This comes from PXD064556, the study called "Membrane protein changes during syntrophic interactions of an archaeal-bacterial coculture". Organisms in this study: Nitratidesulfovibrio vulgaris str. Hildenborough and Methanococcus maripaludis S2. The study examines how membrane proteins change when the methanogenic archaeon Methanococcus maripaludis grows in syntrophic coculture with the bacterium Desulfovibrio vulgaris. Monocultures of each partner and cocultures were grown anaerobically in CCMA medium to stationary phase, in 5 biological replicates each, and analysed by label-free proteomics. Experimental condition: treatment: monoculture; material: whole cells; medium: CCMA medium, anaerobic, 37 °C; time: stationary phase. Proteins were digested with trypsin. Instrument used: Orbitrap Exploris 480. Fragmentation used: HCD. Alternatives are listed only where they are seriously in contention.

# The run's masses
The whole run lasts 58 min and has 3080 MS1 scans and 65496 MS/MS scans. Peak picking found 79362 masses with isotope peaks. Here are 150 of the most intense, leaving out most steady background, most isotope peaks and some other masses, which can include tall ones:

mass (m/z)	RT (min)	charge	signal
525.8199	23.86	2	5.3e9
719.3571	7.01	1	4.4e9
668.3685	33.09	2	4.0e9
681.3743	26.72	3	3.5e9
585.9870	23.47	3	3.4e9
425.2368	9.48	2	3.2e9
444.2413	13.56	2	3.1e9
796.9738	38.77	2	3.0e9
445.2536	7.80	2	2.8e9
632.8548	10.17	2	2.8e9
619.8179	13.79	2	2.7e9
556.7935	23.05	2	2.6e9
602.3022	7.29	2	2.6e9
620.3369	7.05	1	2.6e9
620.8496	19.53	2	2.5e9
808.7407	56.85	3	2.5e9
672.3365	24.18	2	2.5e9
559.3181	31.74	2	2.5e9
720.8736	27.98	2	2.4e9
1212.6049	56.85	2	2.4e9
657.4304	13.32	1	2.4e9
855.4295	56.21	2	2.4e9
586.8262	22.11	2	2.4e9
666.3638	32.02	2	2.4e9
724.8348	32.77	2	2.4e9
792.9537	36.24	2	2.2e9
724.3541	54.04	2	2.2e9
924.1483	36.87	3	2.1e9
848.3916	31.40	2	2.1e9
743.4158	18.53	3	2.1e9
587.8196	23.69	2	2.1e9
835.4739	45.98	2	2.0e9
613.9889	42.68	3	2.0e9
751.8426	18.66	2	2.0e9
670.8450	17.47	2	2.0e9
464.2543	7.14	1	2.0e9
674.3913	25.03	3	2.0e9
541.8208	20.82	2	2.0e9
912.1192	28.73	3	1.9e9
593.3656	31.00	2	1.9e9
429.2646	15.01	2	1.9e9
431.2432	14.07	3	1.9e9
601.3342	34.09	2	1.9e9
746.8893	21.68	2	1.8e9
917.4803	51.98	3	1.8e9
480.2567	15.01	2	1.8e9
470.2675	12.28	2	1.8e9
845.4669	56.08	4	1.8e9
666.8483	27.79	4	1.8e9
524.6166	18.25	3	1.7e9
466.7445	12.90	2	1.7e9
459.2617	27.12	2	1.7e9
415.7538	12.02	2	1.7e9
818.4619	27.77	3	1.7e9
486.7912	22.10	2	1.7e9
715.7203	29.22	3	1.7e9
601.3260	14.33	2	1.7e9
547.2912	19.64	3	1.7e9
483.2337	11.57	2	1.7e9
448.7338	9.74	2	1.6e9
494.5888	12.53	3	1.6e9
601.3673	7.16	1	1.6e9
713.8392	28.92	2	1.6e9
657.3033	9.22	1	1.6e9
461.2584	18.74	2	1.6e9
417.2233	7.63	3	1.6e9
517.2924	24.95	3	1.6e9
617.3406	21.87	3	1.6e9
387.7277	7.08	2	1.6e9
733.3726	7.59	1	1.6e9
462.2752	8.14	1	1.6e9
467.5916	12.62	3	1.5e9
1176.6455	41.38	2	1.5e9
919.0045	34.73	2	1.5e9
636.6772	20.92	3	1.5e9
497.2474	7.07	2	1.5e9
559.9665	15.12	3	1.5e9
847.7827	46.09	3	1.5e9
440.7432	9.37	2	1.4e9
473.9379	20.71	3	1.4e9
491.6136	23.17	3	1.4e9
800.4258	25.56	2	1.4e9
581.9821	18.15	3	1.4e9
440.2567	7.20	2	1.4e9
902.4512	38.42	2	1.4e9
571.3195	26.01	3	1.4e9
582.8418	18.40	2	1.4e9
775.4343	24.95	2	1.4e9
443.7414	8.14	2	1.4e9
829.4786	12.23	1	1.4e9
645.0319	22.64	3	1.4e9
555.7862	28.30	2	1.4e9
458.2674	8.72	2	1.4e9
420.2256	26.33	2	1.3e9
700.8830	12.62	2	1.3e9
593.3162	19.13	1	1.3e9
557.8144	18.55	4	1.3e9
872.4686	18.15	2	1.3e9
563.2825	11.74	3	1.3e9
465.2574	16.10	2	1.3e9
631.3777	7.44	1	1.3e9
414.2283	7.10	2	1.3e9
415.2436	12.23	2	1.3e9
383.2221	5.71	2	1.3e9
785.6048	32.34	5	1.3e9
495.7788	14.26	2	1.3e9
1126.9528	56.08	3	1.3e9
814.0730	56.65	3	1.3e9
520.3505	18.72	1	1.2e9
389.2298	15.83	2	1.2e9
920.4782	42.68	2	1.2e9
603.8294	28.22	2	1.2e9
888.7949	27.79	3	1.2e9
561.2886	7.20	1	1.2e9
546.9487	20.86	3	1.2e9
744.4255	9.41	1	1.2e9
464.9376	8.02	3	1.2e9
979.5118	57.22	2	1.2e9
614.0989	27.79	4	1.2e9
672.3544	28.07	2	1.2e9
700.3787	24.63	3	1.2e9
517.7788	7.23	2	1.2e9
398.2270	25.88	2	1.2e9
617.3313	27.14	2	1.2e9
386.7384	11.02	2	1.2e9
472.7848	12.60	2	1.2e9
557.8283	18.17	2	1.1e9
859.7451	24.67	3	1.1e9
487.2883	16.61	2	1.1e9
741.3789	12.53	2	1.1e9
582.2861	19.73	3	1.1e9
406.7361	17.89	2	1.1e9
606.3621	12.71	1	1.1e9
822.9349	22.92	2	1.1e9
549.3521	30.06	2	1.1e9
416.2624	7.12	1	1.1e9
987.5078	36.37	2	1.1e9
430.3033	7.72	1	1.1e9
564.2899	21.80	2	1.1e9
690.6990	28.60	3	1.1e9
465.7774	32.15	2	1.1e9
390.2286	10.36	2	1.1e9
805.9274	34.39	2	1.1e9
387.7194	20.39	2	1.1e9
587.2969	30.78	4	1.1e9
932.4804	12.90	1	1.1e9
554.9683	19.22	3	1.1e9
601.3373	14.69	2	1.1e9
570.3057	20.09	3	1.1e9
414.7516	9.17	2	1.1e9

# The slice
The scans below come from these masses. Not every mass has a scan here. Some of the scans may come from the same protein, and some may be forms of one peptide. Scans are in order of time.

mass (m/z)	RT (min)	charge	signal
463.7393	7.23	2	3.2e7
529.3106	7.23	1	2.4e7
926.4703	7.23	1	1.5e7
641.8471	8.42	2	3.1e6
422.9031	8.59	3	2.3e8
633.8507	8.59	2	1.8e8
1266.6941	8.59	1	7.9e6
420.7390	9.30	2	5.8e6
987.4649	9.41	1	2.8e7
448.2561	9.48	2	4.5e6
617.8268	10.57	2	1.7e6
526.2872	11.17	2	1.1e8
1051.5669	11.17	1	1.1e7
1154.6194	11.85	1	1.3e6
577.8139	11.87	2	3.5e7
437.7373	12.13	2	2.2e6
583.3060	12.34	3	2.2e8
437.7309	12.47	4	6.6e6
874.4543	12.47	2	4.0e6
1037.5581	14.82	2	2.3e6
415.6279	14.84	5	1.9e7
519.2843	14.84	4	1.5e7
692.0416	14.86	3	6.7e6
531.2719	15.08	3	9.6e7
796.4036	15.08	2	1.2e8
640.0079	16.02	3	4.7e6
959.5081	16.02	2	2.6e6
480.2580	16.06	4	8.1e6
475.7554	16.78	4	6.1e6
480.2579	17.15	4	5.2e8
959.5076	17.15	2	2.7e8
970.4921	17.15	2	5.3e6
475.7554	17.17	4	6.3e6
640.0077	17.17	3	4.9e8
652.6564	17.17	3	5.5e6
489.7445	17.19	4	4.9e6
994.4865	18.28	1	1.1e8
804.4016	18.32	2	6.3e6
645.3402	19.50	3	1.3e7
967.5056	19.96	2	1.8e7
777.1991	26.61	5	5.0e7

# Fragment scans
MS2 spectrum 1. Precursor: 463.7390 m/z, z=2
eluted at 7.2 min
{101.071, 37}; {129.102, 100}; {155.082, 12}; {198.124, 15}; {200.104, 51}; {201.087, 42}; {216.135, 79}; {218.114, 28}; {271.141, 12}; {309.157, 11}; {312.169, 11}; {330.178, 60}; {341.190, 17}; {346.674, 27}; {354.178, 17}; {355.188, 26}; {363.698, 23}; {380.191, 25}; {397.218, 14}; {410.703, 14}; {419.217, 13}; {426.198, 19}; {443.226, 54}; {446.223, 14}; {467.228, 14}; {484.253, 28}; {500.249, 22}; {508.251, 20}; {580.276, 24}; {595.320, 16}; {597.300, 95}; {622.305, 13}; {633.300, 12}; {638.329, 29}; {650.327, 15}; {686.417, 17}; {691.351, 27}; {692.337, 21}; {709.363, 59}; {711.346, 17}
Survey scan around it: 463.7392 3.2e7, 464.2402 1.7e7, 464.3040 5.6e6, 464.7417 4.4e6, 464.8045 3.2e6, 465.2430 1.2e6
Assigned peaks: 218.114 [y2] | 443.226 [y5] | 500.249 [y6] | 597.300 [y7] | 711.346 [y8] | 216.135 [b2] | 330.178 [b3] | 484.253 [b5] | 638.329 [b7] | 709.363 [b8] | 355.188 [b8++] | 419.217 [b9++] | 200.104 [y2-H2O] | 201.087 [y2-NH3] | 271.141 [y3-H2O] | 426.198 [y5-NH3] | 580.276 [y7-NH3] | 198.124 [b2-H2O] | 312.169 [b3-H2O] | 467.228 [b5-NH3] | 691.351 [b8-H2O] | 692.337 [b8-NH3] | 346.674 [b8-NH3++] | 410.703 [b9-NH3++] | 155.082 [int PG] | 309.157 [int PGPG] | 354.178 [int PGAQ] | 380.191 [int PGPGA] | 397.218 [int KNPG] | 508.251 [int PGPGAQ] | 101.071 [Imm-Q]
Candidates, best first:
1) SKNPGPGAQA - firm, 99%

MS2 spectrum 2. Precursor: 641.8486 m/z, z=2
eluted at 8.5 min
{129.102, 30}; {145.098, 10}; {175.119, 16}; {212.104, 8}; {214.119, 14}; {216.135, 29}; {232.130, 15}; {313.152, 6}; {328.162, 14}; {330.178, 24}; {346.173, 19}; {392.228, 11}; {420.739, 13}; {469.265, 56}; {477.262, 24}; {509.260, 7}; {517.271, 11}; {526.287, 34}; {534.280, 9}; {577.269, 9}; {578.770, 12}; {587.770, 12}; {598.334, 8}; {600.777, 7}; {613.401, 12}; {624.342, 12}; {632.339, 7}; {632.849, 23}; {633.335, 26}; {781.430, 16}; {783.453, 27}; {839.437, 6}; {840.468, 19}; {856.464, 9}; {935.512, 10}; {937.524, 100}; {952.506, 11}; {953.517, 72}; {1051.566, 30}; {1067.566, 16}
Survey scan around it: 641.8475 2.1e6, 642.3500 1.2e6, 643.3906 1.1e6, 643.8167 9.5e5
Relative to scan 1, the neutral mass is about 356.22 Da heavier. Shared peaks include scan 1's b2 and b3. Moved by the same mass: scan 1's y7 to 953.517 (y10 here), y8 to 1067.566 (y11 here).
Assigned peaks: 175.119 [y1] | 783.453 [y8] | 392.228 [y8++] | 840.468 [y9] | 420.739 [y9++] | 953.517 [y10] | 477.262 [y10++] | 1067.566 [y11] | 534.280 [y11++] | 598.334 [y12++] | 216.135 [b2] | 330.178 [b3] | 313.152 [b3-NH3] | 632.849 [prec-H2O++] | 633.335 [prec-NH3++] | 212.104 [int GPG] | 328.162 [int GAQA]
Candidates, best first:
1) SKNP[Oxidation]GPGAQAAIR - tentative, 60%

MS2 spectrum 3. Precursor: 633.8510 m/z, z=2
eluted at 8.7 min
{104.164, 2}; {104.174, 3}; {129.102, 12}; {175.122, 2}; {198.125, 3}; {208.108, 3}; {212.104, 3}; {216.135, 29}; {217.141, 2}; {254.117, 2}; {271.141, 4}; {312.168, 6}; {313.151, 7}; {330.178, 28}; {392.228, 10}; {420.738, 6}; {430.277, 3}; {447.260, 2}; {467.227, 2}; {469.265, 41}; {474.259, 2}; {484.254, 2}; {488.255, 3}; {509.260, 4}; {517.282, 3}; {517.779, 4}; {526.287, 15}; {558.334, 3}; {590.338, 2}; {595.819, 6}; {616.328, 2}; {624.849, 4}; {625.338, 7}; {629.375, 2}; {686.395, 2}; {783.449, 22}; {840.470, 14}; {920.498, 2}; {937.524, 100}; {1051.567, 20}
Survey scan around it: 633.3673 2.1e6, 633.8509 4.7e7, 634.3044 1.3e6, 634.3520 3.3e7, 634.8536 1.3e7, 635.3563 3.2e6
Against scan 1, this peptide measures about 340.22 Da heavier. The peaks in common include scan 1's b2, b3 and b5. Shifted by that mass: scan 1's y2 to 558.334 (y5 here), y5 to 783.449 (y8 here), y6 to 840.470 (y9 here), y7 to 937.524 (y10 here), y8 to 1051.567 (y11 here).
Assigned peaks: 175.122 [y1] | 430.277 [y4] | 558.334 [y5] | 629.375 [y6] | 686.395 [y7] | 783.449 [y8] | 392.228 [y8++] | 840.470 [y9] | 420.738 [y9++] | 937.524 [y10] | 469.265 [y10++] | 1051.567 [y11] | 526.287 [y11++] | 590.338 [y12++] | 216.135 [b2] | 330.178 [b3] | 484.254 [b5] | 920.498 [y10-NH3] | 517.779 [y11-NH3++] | 198.125 [b2-H2O] | 312.168 [b3-H2O] | 313.151 [b3-NH3] | 467.227 [b5-NH3] | 624.849 [prec-H2O++] | 625.338 [prec-NH3++] | 212.104 [int NP] | 271.141 [int AQA]
Candidates, best first:
1) SKNPGPGAQAAIR - firm, 99%

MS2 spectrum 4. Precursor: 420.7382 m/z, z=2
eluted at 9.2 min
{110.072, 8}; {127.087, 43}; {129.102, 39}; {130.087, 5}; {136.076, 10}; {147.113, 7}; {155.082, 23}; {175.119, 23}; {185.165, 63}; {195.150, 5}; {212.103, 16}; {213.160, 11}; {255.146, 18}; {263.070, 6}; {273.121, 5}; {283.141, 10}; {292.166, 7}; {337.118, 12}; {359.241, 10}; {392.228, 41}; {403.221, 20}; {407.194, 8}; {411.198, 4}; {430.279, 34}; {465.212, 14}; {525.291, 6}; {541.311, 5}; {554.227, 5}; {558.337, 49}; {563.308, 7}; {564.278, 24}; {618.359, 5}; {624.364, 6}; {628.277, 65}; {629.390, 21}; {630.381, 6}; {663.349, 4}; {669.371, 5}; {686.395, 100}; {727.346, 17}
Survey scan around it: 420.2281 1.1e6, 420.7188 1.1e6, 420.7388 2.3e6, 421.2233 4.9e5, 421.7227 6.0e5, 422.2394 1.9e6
Compared with scan 3, the neutral mass is about 426.23 Da lighter. Recurring here: that scan's y1, y4, y5, y7 and y8++.
Assigned peaks: 175.119 [y1] | 359.241 [y3] | 430.279 [y4] | 558.337 [y5] | 686.395 [y7] | 392.228 [y8++] | 155.082 [b2] | 212.103 [b3] | 283.141 [b4] | 411.198 [b5] | 541.311 [y5-NH3] | 669.371 [y7-NH3] | 465.212 [b6-NH3] | 127.087 [a2] | 255.146 [a4]
Candidates, best first:
1) GPGAQAAIR - firm, 99%

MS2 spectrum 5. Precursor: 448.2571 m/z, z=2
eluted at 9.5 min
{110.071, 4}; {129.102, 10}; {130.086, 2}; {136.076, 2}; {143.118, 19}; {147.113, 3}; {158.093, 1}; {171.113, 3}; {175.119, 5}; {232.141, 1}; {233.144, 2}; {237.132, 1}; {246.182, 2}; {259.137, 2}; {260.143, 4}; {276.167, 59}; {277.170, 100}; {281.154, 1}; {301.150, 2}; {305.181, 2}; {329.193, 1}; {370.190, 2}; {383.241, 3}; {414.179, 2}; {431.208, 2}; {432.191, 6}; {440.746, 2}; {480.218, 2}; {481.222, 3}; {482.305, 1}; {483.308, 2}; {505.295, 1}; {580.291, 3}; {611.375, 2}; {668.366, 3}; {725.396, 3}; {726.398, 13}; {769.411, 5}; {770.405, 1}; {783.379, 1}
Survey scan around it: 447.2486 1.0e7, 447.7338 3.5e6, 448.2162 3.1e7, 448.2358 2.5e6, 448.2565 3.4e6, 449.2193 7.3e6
Assigned peaks: 147.113 [y1] | 246.182 [y2] | 383.241 [y3] | 482.305 [y4] | 725.396 [y6] | 171.113 [b2] | 129.102 [y1-H2O] | 130.086 [y1-NH3] | 233.144 [y4-NH3++] | 143.118 [a2] | 110.071 [Imm-H]
Candidates, best first:
1) GIDQVHVK - good, 90%

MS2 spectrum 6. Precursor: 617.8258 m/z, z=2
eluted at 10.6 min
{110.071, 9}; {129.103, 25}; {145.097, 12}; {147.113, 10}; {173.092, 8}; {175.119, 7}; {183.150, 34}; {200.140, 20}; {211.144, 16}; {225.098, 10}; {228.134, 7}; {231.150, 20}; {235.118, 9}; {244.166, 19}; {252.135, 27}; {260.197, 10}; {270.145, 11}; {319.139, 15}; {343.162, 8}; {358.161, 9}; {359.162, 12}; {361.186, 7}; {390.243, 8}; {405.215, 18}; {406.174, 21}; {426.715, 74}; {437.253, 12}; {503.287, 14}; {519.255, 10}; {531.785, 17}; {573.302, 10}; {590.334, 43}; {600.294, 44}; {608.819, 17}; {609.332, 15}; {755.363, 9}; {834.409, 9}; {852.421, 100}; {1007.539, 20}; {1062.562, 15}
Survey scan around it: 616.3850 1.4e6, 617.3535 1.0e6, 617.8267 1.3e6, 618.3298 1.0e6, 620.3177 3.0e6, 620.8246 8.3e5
Assigned peaks: 147.113 [y1] | 244.166 [y2] | 503.287 [y5] | 755.363 [y7] | 852.421 [y8] | 426.715 [y8++] | 1062.562 [y10] | 531.785 [y10++] | 173.092 [b2] | 270.145 [b3] | 129.103 [y1-H2O] | 600.294 [y6-H2O] | 834.409 [y8-H2O] | 573.302 [y11-H2O++] | 252.135 [b3-H2O] | 145.097 [a2] | 608.819 [prec-H2O++] | 183.150 [int PI-CO] | 211.144 [int PI] | 235.118 [int PH] | 110.071 [Imm-H]
Candidates, best first:
1) ATPIPHDGTTPK - firm, 99%

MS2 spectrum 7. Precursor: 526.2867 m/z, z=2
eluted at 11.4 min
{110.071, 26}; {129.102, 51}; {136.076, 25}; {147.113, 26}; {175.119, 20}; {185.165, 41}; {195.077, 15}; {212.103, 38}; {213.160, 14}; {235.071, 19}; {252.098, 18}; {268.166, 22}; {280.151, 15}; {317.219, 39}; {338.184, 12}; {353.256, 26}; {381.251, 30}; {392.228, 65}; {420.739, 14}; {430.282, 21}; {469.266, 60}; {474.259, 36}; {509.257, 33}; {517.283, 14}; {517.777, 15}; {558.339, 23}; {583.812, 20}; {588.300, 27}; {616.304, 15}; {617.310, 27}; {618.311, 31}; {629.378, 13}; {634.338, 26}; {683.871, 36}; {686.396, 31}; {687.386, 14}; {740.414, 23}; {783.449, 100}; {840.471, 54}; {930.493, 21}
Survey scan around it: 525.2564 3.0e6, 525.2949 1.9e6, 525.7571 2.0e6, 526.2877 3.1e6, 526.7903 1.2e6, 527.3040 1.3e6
Relative to scan 4, this peptide measures about 211.10 Da heavier. Recurring here: scan 4's y1, y4, y5, y7 and y8++.
Assigned peaks: 175.119 [y1] | 430.282 [y4] | 558.339 [y5] | 629.378 [y6] | 686.396 [y7] | 783.449 [y8] | 392.228 [y8++] | 840.471 [y9] | 420.739 [y9++] | 469.266 [y10++] | 212.103 [b2] | 195.077 [b2-NH3] | 252.098 [b3-NH3] | 517.283 [prec-H2O++] | 517.777 [prec-NH3++]
Candidates, best first:
1) NPGPGAQAAIR - firm, 99%

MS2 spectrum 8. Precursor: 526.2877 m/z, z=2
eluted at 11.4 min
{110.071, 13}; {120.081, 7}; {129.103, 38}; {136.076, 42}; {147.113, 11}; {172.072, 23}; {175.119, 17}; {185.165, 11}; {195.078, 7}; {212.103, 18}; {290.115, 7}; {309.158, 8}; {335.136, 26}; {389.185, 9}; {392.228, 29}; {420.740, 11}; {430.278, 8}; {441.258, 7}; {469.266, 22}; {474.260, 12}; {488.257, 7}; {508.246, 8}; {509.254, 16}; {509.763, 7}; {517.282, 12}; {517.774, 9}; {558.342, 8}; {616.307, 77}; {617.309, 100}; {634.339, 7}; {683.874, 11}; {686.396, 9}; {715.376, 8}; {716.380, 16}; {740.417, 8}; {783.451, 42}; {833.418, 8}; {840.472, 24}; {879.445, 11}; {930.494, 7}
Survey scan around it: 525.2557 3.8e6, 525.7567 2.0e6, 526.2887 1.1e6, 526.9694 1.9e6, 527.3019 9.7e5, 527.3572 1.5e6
The same precursor as scan 7 and at about the same time. Shared peaks include that scan's y4, y5, y7, y8, y8++, y9, y9++ and y10++.
Assigned peaks: 175.119 [y1] | 430.278 [y4] | 558.342 [y5] | 686.396 [y7] | 783.451 [y8] | 392.228 [y8++] | 840.472 [y9] | 420.740 [y9++] | 469.266 [y10++] | 212.103 [b2] | 195.078 [b2-NH3] | 517.282 [prec-H2O++] | 517.774 [prec-NH3++] | 309.158 [int PGPG]
Candidates, best first:
1) NPGPGAQAAIR - firm, 99%

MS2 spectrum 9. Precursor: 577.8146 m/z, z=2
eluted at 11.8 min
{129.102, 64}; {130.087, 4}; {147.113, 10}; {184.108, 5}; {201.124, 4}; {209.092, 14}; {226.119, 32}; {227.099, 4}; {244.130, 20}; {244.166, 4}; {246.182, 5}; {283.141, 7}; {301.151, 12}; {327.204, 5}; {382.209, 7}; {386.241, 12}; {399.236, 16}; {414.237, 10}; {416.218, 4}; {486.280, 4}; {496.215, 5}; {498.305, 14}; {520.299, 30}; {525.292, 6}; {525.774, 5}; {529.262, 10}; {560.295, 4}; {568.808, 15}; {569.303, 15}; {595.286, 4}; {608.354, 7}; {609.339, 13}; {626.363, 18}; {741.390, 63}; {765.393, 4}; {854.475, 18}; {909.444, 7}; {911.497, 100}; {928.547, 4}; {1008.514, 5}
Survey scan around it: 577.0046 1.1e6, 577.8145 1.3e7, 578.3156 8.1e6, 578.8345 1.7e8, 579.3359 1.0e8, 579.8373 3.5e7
Assigned peaks: 147.113 [y1] | 246.182 [y2] | 399.236 [y3] | 498.305 [y4] | 626.363 [y5] | 741.390 [y6] | 854.475 [y7] | 911.497 [y8] | 520.299 [y9++] | 244.130 [b2] | 301.151 [b3] | 414.237 [b4] | 529.262 [b5] | 909.444 [b8] | 1008.514 [b9] | 129.102 [y1-H2O] | 130.087 [y1-NH3] | 382.209 [y3-NH3] | 609.339 [y5-NH3] | 226.119 [b2-H2O] | 283.141 [b3-H2O] | 386.241 [a4] | 568.808 [prec-H2O++] | 569.303 [prec-NH3++] | 496.215 [int DQVH[Oxidation]]
Candidates, best first:
1) DKGIDQVH[Oxidation]VK - good, 90%

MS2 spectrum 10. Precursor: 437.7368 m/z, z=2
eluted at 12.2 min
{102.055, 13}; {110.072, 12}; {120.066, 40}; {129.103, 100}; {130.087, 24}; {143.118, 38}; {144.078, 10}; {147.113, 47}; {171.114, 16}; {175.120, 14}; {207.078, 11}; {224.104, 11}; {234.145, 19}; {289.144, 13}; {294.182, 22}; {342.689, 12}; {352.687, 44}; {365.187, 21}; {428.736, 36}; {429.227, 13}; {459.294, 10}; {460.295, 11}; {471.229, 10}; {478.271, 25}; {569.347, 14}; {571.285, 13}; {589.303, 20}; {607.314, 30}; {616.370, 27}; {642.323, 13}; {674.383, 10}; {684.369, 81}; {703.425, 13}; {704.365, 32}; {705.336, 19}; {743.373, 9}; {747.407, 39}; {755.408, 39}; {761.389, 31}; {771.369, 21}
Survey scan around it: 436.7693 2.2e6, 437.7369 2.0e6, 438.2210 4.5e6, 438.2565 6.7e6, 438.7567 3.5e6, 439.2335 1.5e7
Assigned peaks: 120.066 [y1] | 704.365 [y6] | 352.687 [y6++] | 761.389 [y7] | 171.114 [b2] | 569.347 [b5] | 684.369 [b6] | 342.689 [b6++] | 755.408 [b7] | 102.055 [y1-H2O] | 743.373 [y7-H2O] | 143.118 [a2] | 428.736 [prec-H2O++] | 429.227 [prec-NH3++]
Candidates, best first:
1) IGRIEDAT - good, 95%

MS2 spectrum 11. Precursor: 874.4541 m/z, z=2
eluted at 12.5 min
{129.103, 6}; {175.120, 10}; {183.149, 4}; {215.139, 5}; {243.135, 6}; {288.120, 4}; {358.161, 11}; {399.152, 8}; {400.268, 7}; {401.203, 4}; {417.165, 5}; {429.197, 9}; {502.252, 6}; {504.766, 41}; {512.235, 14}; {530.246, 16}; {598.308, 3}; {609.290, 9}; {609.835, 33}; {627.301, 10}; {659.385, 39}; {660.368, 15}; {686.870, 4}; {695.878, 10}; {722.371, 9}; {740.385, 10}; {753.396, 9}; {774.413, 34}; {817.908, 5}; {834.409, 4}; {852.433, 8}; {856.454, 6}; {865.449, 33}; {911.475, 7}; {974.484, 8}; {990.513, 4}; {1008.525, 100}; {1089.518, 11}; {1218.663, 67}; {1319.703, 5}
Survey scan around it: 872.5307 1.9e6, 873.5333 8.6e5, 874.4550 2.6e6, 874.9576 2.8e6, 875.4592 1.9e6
Assigned peaks: 175.120 [y1] | 400.268 [y3] | 659.385 [y6] | 774.413 [y7] | 911.475 [y8] | 1008.525 [y9] | 504.766 [y9++] | 1218.663 [y11] | 609.835 [y11++] | 1319.703 [y12] | 695.878 [y13++] | 753.396 [y14++] | 817.908 [y15++] | 243.135 [b2] | 358.161 [b3] | 429.197 [b4] | 530.246 [b5] | 627.301 [b6] | 740.385 [b7] | 1089.518 [b10] | 990.513 [y9-H2O] | 686.870 [y13-H2O++] | 512.235 [b5-H2O] | 609.290 [b6-H2O] | 722.371 [b7-H2O] | 215.139 [a2] | 401.203 [a4] | 502.252 [a5] | 865.449 [prec-H2O++] | 288.120 [int DAT] | 417.165 [int EDAT]
Candidates, best first:
1) IEDATPIPHDGTTPKR - firm, 99%

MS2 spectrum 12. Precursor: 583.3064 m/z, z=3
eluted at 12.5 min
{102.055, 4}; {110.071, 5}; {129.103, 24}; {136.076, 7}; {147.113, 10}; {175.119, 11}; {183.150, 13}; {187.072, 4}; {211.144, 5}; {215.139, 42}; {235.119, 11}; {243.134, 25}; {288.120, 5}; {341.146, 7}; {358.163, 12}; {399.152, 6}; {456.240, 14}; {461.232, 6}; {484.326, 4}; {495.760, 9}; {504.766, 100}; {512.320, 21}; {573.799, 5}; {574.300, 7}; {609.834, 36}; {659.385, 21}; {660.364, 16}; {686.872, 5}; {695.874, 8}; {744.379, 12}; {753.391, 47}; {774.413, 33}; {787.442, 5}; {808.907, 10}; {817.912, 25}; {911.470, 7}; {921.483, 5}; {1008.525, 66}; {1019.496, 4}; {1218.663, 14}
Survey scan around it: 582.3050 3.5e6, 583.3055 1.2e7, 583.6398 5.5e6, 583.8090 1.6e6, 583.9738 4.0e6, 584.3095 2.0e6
Same neutral mass as scan 11, in a different charge state and at about the same time. Recurring here: that scan's y8, y9, y9++, y11, y11++, y13++, y14++ and y15++.
Assigned peaks: 175.119 [y1] | 659.385 [y6] | 774.413 [y7] | 911.470 [y8] | 456.240 [y8++] | 1008.525 [y9] | 504.766 [y9++] | 1218.663 [y11] | 609.834 [y11++] | 660.364 [y12++] | 695.874 [y13++] | 753.391 [y14++] | 817.912 [y15++] | 243.134 [b2] | 358.163 [b3] | 495.760 [y9-H2O++] | 686.872 [y13-H2O++] | 744.379 [y14-H2O++] | 808.907 [y15-H2O++] | 215.139 [a2] | 183.150 [int PI-CO] | 187.072 [int DA] | 211.144 [int PI] | 235.119 [int PH] | 288.120 [int DAT] | 102.055 [Imm-E] | 110.071 [Imm-H]
Candidates, best first:
1) IEDATPIPHDGTTPKR - firm, 99%

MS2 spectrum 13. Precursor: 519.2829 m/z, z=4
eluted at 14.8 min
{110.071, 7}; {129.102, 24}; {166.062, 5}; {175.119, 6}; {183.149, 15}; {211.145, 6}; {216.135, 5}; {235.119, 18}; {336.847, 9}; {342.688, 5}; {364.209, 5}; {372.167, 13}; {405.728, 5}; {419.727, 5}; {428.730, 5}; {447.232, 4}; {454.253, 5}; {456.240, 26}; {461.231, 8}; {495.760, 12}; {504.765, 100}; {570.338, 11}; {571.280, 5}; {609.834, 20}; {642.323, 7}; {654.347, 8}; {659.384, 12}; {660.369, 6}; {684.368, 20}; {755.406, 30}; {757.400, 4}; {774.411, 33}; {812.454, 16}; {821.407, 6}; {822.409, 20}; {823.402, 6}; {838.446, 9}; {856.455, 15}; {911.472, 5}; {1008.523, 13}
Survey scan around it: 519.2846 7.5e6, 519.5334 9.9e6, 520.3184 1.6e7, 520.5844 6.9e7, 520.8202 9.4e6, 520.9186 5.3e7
Relative to scan 12, the neutral mass is about 326.21 Da heavier. Shared peaks include that scan's y1, y6, y7, y8, y8++, y9, y9++ and y11++. Shifted by that mass: scan 12's b3 to 684.368 (b6 here).
Assigned peaks: 175.119 [y1] | 659.384 [y6] | 774.411 [y7] | 911.472 [y8] | 456.240 [y8++] | 1008.523 [y9] | 504.765 [y9++] | 336.847 [y9+++] | 609.834 [y11++] | 654.347 [y18+++] | 684.368 [b6] | 342.688 [b6++] | 755.406 [b7] | 856.455 [b8] | 428.730 [b8++] | 447.232 [y8-H2O++] | 495.760 [y9-H2O++] | 838.446 [b8-H2O] | 419.727 [b8-H2O++] | 183.149 [int PI-CO] | 211.145 [int PI] | 235.119 [int PH] | 110.071 [Imm-H]
Candidates, best first:
1) IGRIEDATPIPHDGTTPKR - firm, 99%

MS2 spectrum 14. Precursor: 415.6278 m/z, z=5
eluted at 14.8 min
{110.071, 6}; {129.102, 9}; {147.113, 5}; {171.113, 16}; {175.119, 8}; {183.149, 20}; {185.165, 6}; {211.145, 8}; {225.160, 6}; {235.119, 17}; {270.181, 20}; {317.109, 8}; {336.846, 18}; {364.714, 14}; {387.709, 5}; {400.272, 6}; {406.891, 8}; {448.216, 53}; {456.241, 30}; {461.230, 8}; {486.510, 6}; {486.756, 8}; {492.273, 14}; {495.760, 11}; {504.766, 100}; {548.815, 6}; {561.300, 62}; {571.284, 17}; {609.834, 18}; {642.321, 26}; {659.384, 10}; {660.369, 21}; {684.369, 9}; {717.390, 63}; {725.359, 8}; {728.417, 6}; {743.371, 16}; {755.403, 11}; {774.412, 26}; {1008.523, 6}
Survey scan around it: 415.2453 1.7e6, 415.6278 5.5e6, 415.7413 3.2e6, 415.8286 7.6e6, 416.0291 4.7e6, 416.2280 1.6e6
Same neutral mass as scan 13, at another charge and at about the same time. Recurring here: that scan's y1, y6, y7, y8++, y9, y9++, y9+++ and y11++.
Assigned peaks: 175.119 [y1] | 400.272 [y3] | 659.384 [y6] | 774.412 [y7] | 387.709 [y7++] | 456.241 [y8++] | 1008.523 [y9] | 504.766 [y9++] | 336.846 [y9+++] | 609.834 [y11++] | 406.891 [y11+++] | 171.113 [b2] | 684.369 [b6] | 755.403 [b7] | 495.760 [y9-H2O++] | 183.149 [int PI-CO] | 211.145 [int PI] | 235.119 [int PH] | 110.071 [Imm-H]
Candidates, best first:
1) IGRIEDATPIPHDGTTPKR - firm, 99%

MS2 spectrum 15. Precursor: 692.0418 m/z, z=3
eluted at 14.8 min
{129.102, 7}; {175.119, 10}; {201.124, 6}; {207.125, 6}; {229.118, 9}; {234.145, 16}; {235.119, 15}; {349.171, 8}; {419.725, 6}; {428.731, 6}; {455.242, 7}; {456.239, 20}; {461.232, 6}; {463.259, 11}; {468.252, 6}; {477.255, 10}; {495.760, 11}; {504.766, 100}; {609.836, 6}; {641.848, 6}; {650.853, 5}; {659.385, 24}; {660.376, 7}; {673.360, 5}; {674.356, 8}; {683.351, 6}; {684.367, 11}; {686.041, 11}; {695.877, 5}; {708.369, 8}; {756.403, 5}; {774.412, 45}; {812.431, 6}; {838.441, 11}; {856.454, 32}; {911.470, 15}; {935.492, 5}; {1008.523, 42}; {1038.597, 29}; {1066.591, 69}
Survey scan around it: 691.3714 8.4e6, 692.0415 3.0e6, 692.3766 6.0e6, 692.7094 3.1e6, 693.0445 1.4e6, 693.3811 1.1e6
Same neutral mass as scan 14, in a different charge state and at about the same time. Recurring here: scan 14's b6, y1, y6, y7, y8++, y9, y9++ and y11++.
Assigned peaks: 175.119 [y1] | 659.385 [y6] | 774.412 [y7] | 911.470 [y8] | 456.239 [y8++] | 1008.523 [y9] | 504.766 [y9++] | 609.836 [y11++] | 695.877 [y13++] | 684.367 [b6] | 856.454 [b8] | 428.731 [b8++] | 477.255 [b9++] | 1066.591 [b10] | 650.853 [b12++] | 708.369 [b13++] | 756.403 [y7-H2O] | 495.760 [y9-H2O++] | 838.441 [b8-H2O] | 419.725 [b8-H2O++] | 935.492 [b9-H2O] | 468.252 [b9-H2O++] | 641.848 [b12-H2O++] | 1038.597 [a10] | 686.041 [prec-H2O+++] | 207.125 [int PH-CO] | 235.119 [int PH]
Candidates, best first:
1) IGRIEDATPIPHDGTTPKR - good, 90%

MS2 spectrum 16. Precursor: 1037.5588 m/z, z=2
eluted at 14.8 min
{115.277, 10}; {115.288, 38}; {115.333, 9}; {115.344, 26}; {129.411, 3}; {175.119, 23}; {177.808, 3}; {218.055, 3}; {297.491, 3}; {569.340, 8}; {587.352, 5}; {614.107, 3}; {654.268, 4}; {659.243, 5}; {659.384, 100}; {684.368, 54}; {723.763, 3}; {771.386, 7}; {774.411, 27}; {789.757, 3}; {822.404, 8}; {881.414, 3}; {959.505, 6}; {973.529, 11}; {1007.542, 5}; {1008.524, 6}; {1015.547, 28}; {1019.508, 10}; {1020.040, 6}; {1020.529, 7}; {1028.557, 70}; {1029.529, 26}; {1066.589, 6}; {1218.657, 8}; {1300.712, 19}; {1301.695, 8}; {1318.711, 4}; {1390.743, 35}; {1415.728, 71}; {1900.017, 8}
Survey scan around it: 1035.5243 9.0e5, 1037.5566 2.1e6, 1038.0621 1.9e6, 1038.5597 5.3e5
The same neutral mass as scan 14, in a different charge state and at about the same time. The peaks in common include that scan's b6, y1, y6, y7 and y9.
Assigned peaks: 175.119 [y1] | 659.384 [y6] | 774.411 [y7] | 1008.524 [y9] | 1218.657 [y11] | 1390.743 [y13] | 569.340 [b5] | 684.368 [b6] | 1066.589 [b10] | 1300.712 [b12] | 1415.728 [b13] | 1301.695 [y12-H2O] | 1028.557 [prec-H2O++]
Candidates, best first:
1) IGRIEDATPIPHDGTTPKR - good, 90%

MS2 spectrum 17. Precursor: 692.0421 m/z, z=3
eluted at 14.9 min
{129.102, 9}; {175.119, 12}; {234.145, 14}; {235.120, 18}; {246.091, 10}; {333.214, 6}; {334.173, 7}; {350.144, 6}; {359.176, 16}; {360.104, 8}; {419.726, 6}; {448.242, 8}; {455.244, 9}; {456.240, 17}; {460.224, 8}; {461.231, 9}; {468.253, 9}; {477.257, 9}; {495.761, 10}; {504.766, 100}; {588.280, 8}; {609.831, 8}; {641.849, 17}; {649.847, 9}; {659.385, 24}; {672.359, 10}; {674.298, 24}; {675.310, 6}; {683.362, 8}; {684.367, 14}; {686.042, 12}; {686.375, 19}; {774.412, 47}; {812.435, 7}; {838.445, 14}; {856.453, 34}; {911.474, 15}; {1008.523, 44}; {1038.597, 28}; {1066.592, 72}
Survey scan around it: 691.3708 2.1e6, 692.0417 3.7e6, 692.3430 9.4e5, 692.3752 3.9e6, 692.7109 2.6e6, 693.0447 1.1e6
Same precursor as scan 15 and at about the same time. Recurring here: that scan's y1, y6, y7, y8, y8++, y9, y9++ and y11++.
Assigned peaks: 175.119 [y1] | 659.385 [y6] | 774.412 [y7] | 911.474 [y8] | 456.240 [y8++] | 1008.523 [y9] | 504.766 [y9++] | 609.831 [y11++] | 684.367 [b6] | 856.453 [b8] | 477.257 [b9++] | 1066.592 [b10] | 495.761 [y9-H2O++] | 334.173 [b6-NH3++] | 838.445 [b8-H2O] | 419.726 [b8-H2O++] | 468.253 [b9-H2O++] | 641.849 [b12-H2O++] | 1038.597 [a10] | 686.042 [prec-H2O+++] | 235.120 [int PH] | 350.144 [int PHD] | 686.375 [prec-H2O+++ M+1]
Candidates, best first:
1) IGRIEDATPIPHDGTTPKR - good, 90%

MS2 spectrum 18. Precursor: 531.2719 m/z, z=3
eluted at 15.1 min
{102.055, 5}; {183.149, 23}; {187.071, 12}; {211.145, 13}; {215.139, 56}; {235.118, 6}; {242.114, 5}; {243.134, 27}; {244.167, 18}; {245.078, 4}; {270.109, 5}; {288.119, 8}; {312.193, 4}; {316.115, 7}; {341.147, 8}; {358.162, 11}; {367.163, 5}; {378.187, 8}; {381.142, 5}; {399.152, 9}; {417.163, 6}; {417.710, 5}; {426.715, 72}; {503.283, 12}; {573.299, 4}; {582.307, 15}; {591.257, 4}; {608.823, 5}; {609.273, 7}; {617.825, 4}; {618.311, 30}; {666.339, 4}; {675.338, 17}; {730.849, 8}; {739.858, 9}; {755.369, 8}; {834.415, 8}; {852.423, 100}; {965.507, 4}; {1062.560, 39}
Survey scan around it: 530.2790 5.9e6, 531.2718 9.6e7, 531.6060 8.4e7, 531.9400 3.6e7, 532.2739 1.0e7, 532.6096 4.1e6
Compared with scan 11, the neutral mass is about 156.10 Da lighter. Recurring here: that scan's b2 and b3. Shifted by that mass: scan 11's y3 to 244.167 (y2 here), y6 to 503.283 (y5 here), y7 to 618.311 (y6 here), y8 to 755.369 (y7 here), y9 to 852.423 (y8 here).
Assigned peaks: 244.167 [y2] | 503.283 [y5] | 618.311 [y6] | 755.369 [y7] | 378.187 [y7++] | 852.423 [y8] | 426.715 [y8++] | 965.507 [y9] | 1062.560 [y10] | 582.307 [y11++] | 617.825 [y12++] | 675.338 [y13++] | 739.858 [y14++] | 243.134 [b2] | 358.162 [b3] | 834.415 [y8-H2O] | 417.710 [y8-H2O++] | 573.299 [y11-H2O++] | 608.823 [y12-H2O++] | 666.339 [y13-H2O++] | 730.849 [y14-H2O++] | 215.139 [a2] | 183.149 [int PI-CO] | 187.071 [int DA] | 211.145 [int PI] | 235.118 [int PH] | 245.078 [int ED] | 270.109 [int DAT-H2O] | 288.119 [int DAT] | 312.193 [int TPI] | 316.115 [int EDA] | 417.163 [int EDAT] | 102.055 [Imm-E]
Candidates, best first:
1) IEDATPIPHDGTTPK - firm, 99%

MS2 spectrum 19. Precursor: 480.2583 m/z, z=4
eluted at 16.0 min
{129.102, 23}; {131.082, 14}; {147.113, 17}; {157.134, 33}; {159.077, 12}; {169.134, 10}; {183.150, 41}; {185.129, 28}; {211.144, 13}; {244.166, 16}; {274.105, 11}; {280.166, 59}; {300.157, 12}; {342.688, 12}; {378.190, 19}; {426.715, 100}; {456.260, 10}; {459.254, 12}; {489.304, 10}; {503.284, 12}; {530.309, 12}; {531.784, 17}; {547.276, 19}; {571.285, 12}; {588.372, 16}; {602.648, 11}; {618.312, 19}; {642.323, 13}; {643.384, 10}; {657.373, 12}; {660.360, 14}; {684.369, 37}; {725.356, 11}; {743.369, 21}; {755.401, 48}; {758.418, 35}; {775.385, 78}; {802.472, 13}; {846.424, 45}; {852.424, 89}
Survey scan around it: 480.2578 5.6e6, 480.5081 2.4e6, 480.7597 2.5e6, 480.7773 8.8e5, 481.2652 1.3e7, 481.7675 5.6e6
Relative to scan 13, the neutral mass is about 156.10 Da lighter. The peaks in common include scan 13's b6, b6++ and b7. Moved by the same mass, divided by the ion's charge: scan 13's y6 to 503.284 (y5 here), y7 to 618.312 (y6 here), y8++ to 378.190 (y7++ here), y9 to 852.424 (y8 here), y9++ to 426.715 (y8++ here).
Assigned peaks: 147.113 [y1] | 244.166 [y2] | 503.284 [y5] | 618.312 [y6] | 378.190 [y7++] | 852.424 [y8] | 426.715 [y8++] | 531.784 [y10++] | 684.369 [b6] | 342.688 [b6++] | 755.401 [b7] | 129.102 [y1-H2O] | 274.105 [int DGT] | 456.260 [int GRIE]
Candidates, best first:
1) IGRIEDATPIPHDGTTPK - firm, 99%
Probable second peptide in the scan: LADIEAEAK [z=2] - 185.129 [b2] | 300.157 [b3] | 547.276 [y5] | 660.360 [y6] | 775.385 [y7] | 846.424 [y8]

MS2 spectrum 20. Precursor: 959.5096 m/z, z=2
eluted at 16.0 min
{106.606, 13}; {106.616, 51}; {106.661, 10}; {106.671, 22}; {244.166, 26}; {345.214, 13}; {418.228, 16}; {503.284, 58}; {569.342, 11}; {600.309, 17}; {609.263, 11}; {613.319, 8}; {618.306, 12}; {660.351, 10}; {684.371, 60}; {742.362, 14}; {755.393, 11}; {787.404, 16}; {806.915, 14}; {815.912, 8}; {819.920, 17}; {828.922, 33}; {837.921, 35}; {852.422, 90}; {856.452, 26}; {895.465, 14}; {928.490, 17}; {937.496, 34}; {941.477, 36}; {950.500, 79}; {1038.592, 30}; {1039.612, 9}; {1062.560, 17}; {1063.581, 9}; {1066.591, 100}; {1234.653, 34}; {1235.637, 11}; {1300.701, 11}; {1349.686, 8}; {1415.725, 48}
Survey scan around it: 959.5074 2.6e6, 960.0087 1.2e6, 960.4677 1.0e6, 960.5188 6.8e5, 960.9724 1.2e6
Same neutral mass as scan 19, in a different charge state and at about the same time. Recurring here: that scan's b6, y2, y5, y6 and y8.
Assigned peaks: 244.166 [y2] | 345.214 [y3] | 503.284 [y5] | 618.306 [y6] | 852.422 [y8] | 1062.560 [y10] | 1234.653 [y12] | 1349.686 [y13] | 569.342 [b5] | 684.371 [b6] | 856.452 [b8] | 1066.591 [b10] | 1300.701 [b12] | 1415.725 [b13] | 787.404 [b15++] | 837.921 [b16++] | 828.922 [b16-H2O++] | 1038.592 [a10] | 950.500 [prec-H2O++] | 609.263 [int PHDGTT]
Candidates, best first:
1) IGRIEDATPIPHDGTTPK - firm, 99%

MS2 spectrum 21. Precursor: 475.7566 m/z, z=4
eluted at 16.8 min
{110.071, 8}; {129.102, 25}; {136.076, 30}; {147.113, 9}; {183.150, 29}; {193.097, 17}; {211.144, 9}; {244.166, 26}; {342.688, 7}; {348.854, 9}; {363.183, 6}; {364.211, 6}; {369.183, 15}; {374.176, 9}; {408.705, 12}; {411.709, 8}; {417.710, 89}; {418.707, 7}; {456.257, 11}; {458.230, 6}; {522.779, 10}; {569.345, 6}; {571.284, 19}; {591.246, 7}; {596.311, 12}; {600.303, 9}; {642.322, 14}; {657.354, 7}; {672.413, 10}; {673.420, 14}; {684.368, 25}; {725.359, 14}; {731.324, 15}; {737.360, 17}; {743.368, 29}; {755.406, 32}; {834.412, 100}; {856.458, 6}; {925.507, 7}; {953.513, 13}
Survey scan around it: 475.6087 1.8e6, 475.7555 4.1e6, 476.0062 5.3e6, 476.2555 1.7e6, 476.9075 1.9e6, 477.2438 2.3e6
Assigned peaks: 147.113 [y1] | 244.166 [y2] | 600.303 [y6] | 737.360 [y7] | 369.183 [y7++] | 834.412 [y8] | 417.710 [y8++] | 522.779 [y10++] | 348.854 [y10+++] | 596.311 [y17+++] | 569.345 [b5] | 684.368 [b6] | 342.688 [b6++] | 755.406 [b7] | 856.458 [b8] | 953.513 [b9] | 129.102 [y1-H2O] | 408.705 [y8-H2O++] | 925.507 [a9] | 183.150 [int PI-CO] | 211.144 [int PI] | 456.257 [int GRIE] | 110.071 [Imm-H]
Candidates, best first:
1) IGRIEDATPIPHDGT[Dehydrated]TPK - speculative, 35%
2) IGRIEDATPIPHDGTT[Dehydrated]PK - speculative, 35%
3) IGRIEDATPIPHD[Dehydrated]GTTPK - speculative, 20%
The peaks do not settle the modification site.

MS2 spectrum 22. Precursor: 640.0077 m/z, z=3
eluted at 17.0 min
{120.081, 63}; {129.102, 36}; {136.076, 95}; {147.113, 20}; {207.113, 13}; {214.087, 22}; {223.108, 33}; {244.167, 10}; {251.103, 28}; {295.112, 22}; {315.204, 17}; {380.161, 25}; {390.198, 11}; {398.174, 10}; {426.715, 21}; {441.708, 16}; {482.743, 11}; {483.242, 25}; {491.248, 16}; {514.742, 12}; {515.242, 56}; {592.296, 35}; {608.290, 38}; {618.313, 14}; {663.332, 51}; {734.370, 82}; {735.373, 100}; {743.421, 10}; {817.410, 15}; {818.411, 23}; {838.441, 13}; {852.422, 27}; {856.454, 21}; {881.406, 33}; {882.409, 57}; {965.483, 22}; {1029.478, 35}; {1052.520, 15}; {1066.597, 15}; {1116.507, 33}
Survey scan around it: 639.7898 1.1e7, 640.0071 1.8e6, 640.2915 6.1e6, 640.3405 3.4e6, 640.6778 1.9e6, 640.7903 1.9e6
Same neutral mass as scan 19, at another charge. Recurring here: scan 19's y1, y2, y6, y8 and y8++.
Assigned peaks: 147.113 [y1] | 244.167 [y2] | 618.313 [y6] | 852.422 [y8] | 426.715 [y8++] | 856.454 [b8] | 1066.597 [b10] | 129.102 [y1-H2O] | 838.441 [b8-H2O]
Candidates, best first:
1) IGRIEDATPIPHDGTTPK - good, 90%
Probable second peptide in the scan: YSFM[Oxidation]AATTNEK [z=2] - 251.103 [b2] | 390.198 [y3] | 398.174 [b3] | 491.248 [y4] | 592.296 [y5] | 663.332 [y6] | 734.370 [y7] | 881.406 [y8]

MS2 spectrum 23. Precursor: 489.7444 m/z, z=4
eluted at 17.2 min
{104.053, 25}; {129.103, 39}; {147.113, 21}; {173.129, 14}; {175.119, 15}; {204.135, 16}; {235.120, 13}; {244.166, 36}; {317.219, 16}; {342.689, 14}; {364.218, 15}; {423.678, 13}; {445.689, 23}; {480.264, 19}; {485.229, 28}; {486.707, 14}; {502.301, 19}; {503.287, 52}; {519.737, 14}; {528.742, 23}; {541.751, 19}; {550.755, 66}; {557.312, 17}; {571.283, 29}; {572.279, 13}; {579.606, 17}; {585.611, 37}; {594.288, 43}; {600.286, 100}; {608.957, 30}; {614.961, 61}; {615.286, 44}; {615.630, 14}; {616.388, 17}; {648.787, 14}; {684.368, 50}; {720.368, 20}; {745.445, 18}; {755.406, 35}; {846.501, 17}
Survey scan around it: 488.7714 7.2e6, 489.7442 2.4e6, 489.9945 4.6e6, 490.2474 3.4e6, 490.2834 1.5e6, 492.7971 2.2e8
Assigned peaks: 147.113 [y1] | 244.166 [y2] | 503.287 [y5] | 445.689 [y8++] | 550.755 [y10++] | 614.961 [y17+++] | 684.368 [b6] | 342.689 [b6++] | 755.406 [b7] | 485.229 [b13+++] | 129.103 [y1-H2O] | 541.751 [y10-H2O++]
Candidates, best first:
1) IGRIEDATPIPHDGTTPK plus a calcium ion in place of two protons (+37.947 Da), site not determined - tentative, 40%

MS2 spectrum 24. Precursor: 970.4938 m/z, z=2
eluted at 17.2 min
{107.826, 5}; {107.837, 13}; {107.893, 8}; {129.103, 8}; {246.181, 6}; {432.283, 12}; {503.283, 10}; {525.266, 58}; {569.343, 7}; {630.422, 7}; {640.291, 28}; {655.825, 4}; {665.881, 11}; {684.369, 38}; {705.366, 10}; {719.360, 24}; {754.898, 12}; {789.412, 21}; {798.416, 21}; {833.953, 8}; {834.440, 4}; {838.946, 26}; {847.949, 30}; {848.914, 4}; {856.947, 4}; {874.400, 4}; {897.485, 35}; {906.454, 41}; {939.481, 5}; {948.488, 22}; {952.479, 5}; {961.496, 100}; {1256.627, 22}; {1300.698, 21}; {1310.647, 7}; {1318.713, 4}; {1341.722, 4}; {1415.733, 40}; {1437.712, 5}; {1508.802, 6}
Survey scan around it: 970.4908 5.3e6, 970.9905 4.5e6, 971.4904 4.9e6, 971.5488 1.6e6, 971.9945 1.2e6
Assigned peaks: 503.283 [y5] | 640.291 [y6] | 874.400 [y8] | 1256.627 [y12] | 569.343 [b5] | 684.369 [b6] | 1300.698 [b12] | 1437.712 [b13] | 719.360 [b13++] | 848.914 [b16++] | 129.103 [y1-H2O] | 961.496 [prec-H2O++]
Candidates, best first:
1) IGRIEDATPIPHDGTTPK and a sodium ion in place of a proton (+21.982 Da), position not fixed by the fragments - tentative, 40%

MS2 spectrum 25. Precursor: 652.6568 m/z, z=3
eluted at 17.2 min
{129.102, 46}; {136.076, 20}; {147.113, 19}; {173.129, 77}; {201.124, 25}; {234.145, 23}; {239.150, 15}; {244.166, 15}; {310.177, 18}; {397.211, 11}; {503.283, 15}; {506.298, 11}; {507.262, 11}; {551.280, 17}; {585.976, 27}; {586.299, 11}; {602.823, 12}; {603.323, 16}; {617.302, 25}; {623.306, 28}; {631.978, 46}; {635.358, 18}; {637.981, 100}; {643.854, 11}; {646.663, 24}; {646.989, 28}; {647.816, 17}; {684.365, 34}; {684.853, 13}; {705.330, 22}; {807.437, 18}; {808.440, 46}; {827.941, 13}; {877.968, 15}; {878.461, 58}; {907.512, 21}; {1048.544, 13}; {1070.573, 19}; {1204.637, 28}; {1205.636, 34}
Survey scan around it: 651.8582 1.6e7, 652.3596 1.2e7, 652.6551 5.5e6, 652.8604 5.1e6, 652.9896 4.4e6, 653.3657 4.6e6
Assigned peaks: 147.113 [y1] | 244.166 [y2] | 503.283 [y5] | 684.365 [b6] | 129.102 [y1-H2O] | 646.663 [prec-H2O+++] | 646.989 [prec-NH3+++]
Candidates, best first:
1) IGRIEDATPIPHDGTTPK with a calcium ion in place of two protons (+37.947 Da) (unlocalised) - tentative, 40%

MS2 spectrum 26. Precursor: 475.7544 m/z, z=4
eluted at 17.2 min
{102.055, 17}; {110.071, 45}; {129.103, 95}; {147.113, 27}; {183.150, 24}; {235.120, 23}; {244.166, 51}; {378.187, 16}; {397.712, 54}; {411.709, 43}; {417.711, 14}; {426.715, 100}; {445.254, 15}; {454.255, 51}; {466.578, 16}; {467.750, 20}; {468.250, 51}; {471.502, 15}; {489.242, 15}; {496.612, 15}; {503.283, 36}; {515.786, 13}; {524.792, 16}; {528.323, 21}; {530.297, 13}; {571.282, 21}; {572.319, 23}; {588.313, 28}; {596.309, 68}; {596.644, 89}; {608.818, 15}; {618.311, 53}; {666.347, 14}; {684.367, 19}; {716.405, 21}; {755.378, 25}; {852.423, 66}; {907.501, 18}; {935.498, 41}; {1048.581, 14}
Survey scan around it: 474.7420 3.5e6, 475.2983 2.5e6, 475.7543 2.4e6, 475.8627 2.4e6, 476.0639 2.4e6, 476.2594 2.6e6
Against scan 22, the neutral mass is about 18.01 Da lighter. Shared peaks include that scan's y1, y2, y6, y8 and y8++. Shifted by that mass: that scan's b10 to 1048.581.
Assigned peaks: 147.113 [y1] | 244.166 [y2] | 503.283 [y5] | 618.311 [y6] | 755.378 [y7] | 378.187 [y7++] | 852.423 [y8] | 426.715 [y8++] | 608.818 [y12++] | 596.309 [y17+++] | 684.367 [b6] | 935.498 [b9] | 468.250 [b9++] | 1048.581 [b10] | 524.792 [b10++] | 466.578 [b13+++] | 129.103 [y1-H2O] | 417.711 [y8-H2O++] | 515.786 [b10-H2O++] | 907.501 [a9] | 471.502 [prec-NH3++++] | 235.120 [int PH] | 445.254 [int PIPH] | 102.055 [Imm-E] | 110.071 [Imm-H] | 596.644 [y17+++ M+1]
Candidates, best first:
1) IGRIEDAT[Dehydrated]PIPHDGTTPK - fair, 80%

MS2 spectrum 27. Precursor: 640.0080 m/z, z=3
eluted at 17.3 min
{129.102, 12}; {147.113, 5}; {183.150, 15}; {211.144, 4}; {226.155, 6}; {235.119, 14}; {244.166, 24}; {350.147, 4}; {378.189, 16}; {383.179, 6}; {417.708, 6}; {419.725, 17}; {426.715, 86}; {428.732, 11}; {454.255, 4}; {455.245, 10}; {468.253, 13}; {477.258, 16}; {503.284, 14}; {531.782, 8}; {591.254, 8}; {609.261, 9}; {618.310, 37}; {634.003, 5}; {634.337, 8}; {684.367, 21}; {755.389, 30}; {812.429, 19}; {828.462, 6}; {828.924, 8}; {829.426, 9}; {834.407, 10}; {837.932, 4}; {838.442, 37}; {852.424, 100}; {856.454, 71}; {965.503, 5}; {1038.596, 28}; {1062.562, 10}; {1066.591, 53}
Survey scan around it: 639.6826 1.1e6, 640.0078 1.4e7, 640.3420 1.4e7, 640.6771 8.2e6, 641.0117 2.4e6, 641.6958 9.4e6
The same precursor as scan 22 and at about the same time. Recurring here: scan 22's b8, b10, y1, y2, y6, y8 and y8++.
Assigned peaks: 147.113 [y1] | 244.166 [y2] | 503.284 [y5] | 618.310 [y6] | 378.189 [y7++] | 852.424 [y8] | 426.715 [y8++] | 965.503 [y9] | 1062.562 [y10] | 531.782 [y10++] | 684.367 [b6] | 856.454 [b8] | 428.732 [b8++] | 477.258 [b9++] | 1066.591 [b10] | 837.932 [b16++] | 129.102 [y1-H2O] | 226.155 [y2-H2O] | 834.407 [y8-H2O] | 417.708 [y8-H2O++] | 838.442 [b8-H2O] | 419.725 [b8-H2O++] | 468.253 [b9-H2O++] | 828.924 [b16-H2O++] | 828.462 [a8] | 1038.596 [a10] | 634.003 [prec-H2O+++] | 634.337 [prec-NH3+++] | 183.150 [int PI-CO] | 211.144 [int PI] | 235.119 [int PH] | 350.147 [int PHD] | 609.261 [int PHDGTT] | 829.426 [b16-H2O++ M+1]
Candidates, best first:
1) IGRIEDATPIPHDGTTPK - firm, 99%

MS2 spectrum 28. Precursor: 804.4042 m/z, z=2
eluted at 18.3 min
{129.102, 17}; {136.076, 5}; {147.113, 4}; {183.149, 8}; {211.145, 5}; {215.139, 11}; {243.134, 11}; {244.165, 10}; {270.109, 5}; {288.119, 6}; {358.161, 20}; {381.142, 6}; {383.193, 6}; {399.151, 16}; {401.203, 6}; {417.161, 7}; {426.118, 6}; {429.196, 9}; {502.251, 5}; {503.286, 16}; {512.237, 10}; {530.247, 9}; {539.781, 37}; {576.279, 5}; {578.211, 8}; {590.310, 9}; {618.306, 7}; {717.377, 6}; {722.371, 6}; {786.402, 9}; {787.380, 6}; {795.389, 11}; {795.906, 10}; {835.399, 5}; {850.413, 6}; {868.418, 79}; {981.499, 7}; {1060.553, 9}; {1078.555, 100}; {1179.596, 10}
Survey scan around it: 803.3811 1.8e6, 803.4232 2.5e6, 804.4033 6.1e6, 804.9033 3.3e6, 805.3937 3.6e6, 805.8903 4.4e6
Relative to scan 18, the neutral mass is about 16.00 Da heavier. Shared peaks include scan 18's b2, b3, y2, y5 and y6. Shifted by that mass, divided by the ion's charge: scan 18's y8 to 868.418, y9 to 981.499, y10 to 1078.555, y11++ to 590.310.
Assigned peaks: 147.113 [y1] | 244.165 [y2] | 503.286 [y5] | 618.306 [y6] | 868.418 [y8] | 981.499 [y9] | 1078.555 [y10] | 539.781 [y10++] | 1179.596 [y11] | 590.310 [y11++] | 243.134 [b2] | 358.161 [b3] | 429.196 [b4] | 530.247 [b5] | 129.102 [y1-H2O] | 850.413 [y8-H2O] | 1060.553 [y10-H2O] | 512.237 [b5-H2O] | 722.371 [b7-H2O] | 215.139 [a2] | 401.203 [a4] | 502.251 [a5] | 795.389 [prec-H2O++] | 183.149 [int PI-CO] | 211.145 [int PI] | 270.109 [int DAT-H2O] | 288.119 [int DAT] | 417.161 [int EDAT] | 576.279 [int PIPH[Oxidation]D]
Candidates, best first:
1) IEDATPIPH[Oxidation]DGTTPK - tentative, 60%
2) IEDATPIP[Oxidation]HDGTTPK - speculative, 15%
The peaks do not settle the modification site.

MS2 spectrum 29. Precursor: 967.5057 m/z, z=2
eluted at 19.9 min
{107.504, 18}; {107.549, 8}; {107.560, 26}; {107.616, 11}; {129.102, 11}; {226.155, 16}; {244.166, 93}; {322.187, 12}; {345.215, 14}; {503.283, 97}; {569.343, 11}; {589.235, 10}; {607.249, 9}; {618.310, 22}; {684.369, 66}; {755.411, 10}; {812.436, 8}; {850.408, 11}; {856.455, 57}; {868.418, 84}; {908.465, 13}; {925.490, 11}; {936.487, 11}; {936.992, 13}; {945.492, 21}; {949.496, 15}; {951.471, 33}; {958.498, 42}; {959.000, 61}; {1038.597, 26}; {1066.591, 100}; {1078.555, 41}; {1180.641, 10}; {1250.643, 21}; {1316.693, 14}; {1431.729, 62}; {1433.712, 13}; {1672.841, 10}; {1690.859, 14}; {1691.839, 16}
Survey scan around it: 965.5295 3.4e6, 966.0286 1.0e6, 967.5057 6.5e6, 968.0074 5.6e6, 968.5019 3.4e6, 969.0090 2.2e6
Against scan 20, this peptide measures about 15.99 Da heavier. Shared peaks include scan 20's b5, b6, b8, b10, y2, y3, y5 and y6. Shifted by that mass: scan 20's b12 to 1316.693, b13 to 1431.729, y8 to 868.418, y10 to 1078.555, y12 to 1250.643.
Assigned peaks: 244.166 [y2] | 345.215 [y3] | 503.283 [y5] | 618.310 [y6] | 868.418 [y8] | 1078.555 [y10] | 1250.643 [y12] | 569.343 [b5] | 684.369 [b6] | 755.411 [b7] | 856.455 [b8] | 1066.591 [b10] | 1316.693 [b12] | 1431.729 [b13] | 129.102 [y1-H2O] | 226.155 [y2-H2O] | 850.408 [y8-H2O] | 936.487 [b9-NH3] | 1672.841 [b16-H2O] | 1038.597 [a10] | 958.498 [prec-H2O++] | 959.000 [prec-NH3++]
Candidates, best first:
1) IGRIEDATPIPH[Oxidation]DGTTPK - tentative, 60%
2) IGRIEDATPIP[Oxidation]HDGTTPK - speculative, 10%
The peaks do not settle the modification site.

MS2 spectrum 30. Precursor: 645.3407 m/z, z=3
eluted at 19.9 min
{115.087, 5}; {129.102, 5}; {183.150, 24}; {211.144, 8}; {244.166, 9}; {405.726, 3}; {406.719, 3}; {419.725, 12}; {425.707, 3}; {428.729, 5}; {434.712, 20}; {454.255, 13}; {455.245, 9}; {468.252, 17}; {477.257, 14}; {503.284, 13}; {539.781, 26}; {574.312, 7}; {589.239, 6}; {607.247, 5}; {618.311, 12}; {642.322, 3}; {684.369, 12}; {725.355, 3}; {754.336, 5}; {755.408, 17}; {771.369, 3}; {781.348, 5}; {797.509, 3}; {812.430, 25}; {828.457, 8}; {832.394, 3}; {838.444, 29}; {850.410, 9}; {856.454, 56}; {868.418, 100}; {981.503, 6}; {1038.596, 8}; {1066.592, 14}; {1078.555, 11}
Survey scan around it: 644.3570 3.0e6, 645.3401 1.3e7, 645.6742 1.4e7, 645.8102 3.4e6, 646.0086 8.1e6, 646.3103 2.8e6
Compared with scan 20, this peptide measures about 16.00 Da heavier. Recurring here: that scan's b6, b8, b10, y2, y5 and y6. Moved by the same mass: that scan's y8 to 868.418, y10 to 1078.555.
Assigned peaks: 244.166 [y2] | 503.284 [y5] | 618.311 [y6] | 771.369 [y7] | 868.418 [y8] | 434.712 [y8++] | 981.503 [y9] | 1078.555 [y10] | 539.781 [y10++] | 684.369 [b6] | 755.408 [b7] | 856.454 [b8] | 428.729 [b8++] | 477.257 [b9++] | 1066.592 [b10] | 129.102 [y1-H2O] | 754.336 [y7-NH3] | 850.410 [y8-H2O] | 425.707 [y8-H2O++] | 838.444 [b8-H2O] | 419.725 [b8-H2O++] | 468.252 [b9-H2O++] | 828.457 [a8] | 1038.596 [a10] | 183.150 [int PI-CO] | 211.144 [int PI]
Candidates, best first:
1) IGRIEDATPIPH[Oxidation]DGTTPK - fair, 70%

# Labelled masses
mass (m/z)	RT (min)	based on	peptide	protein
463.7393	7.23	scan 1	SKNPGPGAQA	rps11
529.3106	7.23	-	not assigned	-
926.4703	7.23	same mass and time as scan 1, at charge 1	SKNPGPGAQA	rps11
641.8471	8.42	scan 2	SKNP[Oxidation]GPGAQAAIR (uncertain)	rps11, if the peptide is right
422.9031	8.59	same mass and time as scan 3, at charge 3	SKNPGPGAQAAIR	rps11
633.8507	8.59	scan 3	SKNPGPGAQAAIR	rps11
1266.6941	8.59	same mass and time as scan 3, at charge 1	SKNPGPGAQAAIR	rps11
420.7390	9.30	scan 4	GPGAQAAIR	rps11
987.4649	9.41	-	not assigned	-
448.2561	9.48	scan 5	GIDQVHVK	rps11
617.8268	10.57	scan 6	ATPIPHDGTTPK	rps11
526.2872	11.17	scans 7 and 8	NPGPGAQAAIR	rps11
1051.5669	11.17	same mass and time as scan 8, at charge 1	NPGPGAQAAIR	rps11
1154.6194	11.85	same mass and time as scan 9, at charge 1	DKGIDQVH[Oxidation]VK	rps11
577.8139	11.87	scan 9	DKGIDQVH[Oxidation]VK	rps11
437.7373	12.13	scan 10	IGRIEDAT	rps11
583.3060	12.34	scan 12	IEDATPIPHDGTTPKR	rps11
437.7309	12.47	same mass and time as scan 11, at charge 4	IEDATPIPHDGTTPKR	rps11
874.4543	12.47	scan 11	IEDATPIPHDGTTPKR	rps11
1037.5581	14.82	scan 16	IGRIEDATPIPHDGTTPKR	rps11
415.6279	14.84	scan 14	IGRIEDATPIPHDGTTPKR	rps11
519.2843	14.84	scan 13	IGRIEDATPIPHDGTTPKR	rps11
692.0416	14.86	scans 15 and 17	IGRIEDATPIPHDGTTPKR	rps11
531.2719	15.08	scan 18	IEDATPIPHDGTTPK	rps11
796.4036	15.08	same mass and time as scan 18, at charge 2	IEDATPIPHDGTTPK	rps11
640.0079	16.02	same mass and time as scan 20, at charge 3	IGRIEDATPIPHDGTTPK	rps11
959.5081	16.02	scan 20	IGRIEDATPIPHDGTTPK	rps11
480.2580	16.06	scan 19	IGRIEDATPIPHDGTTPK	rps11
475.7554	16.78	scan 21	IGRIEDATPIPHDGT[Dehydrated]TPK (site uncertain)	rps11
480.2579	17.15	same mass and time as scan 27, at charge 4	IGRIEDATPIPHDGTTPK	rps11
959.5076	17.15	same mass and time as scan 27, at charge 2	IGRIEDATPIPHDGTTPK	rps11
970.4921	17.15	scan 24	IGRIEDATPIPHDGTTPK, carrying a sodium ion in place of a proton (+21.982 Da) at an undetermined site (only a guess)	rps11, if the peptide is right
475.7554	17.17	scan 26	IGRIEDAT[Dehydrated]PIPHDGTTPK (uncertain)	rps11, if the peptide is right
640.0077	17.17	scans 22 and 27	IGRIEDATPIPHDGTTPK	rps11
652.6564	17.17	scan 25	IGRIEDATPIPHDGTTPK and a calcium ion in place of two protons (+37.947 Da), position not fixed by the fragments (only a guess)	rps11, if the peptide is right
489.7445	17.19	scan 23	IGRIEDATPIPHDGTTPK with a calcium ion in place of two protons (+37.947 Da) (unlocalised) (only a guess)	rps11, if the peptide is right
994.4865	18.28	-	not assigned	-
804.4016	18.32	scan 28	IEDATPIPH[Oxidation]DGTTPK (uncertain)	rps11, if the peptide is right
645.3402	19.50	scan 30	IGRIEDATPIPH[Oxidation]DGTTPK (uncertain)	rps11, if the peptide is right
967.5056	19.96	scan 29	IGRIEDATPIPH[Oxidation]DGTTPK (uncertain)	rps11, if the peptide is right
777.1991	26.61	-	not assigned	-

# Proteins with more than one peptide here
- Scans 1, 3, 4, 5, 6, 7, 8, 9, 10, 11, 12, 13, 14, 15, 16, 17, 18, 19, 20, 21, 22 and 27: 12 peptides of Small ribosomal subunit protein uS11 (rps11, Q6LXM9). These scans cover residues 64-73, 82-94 and 103-121 of its 124 residues. Scans 2, 23, 24, 25, 26, 28, 29 and 30 may belong here too.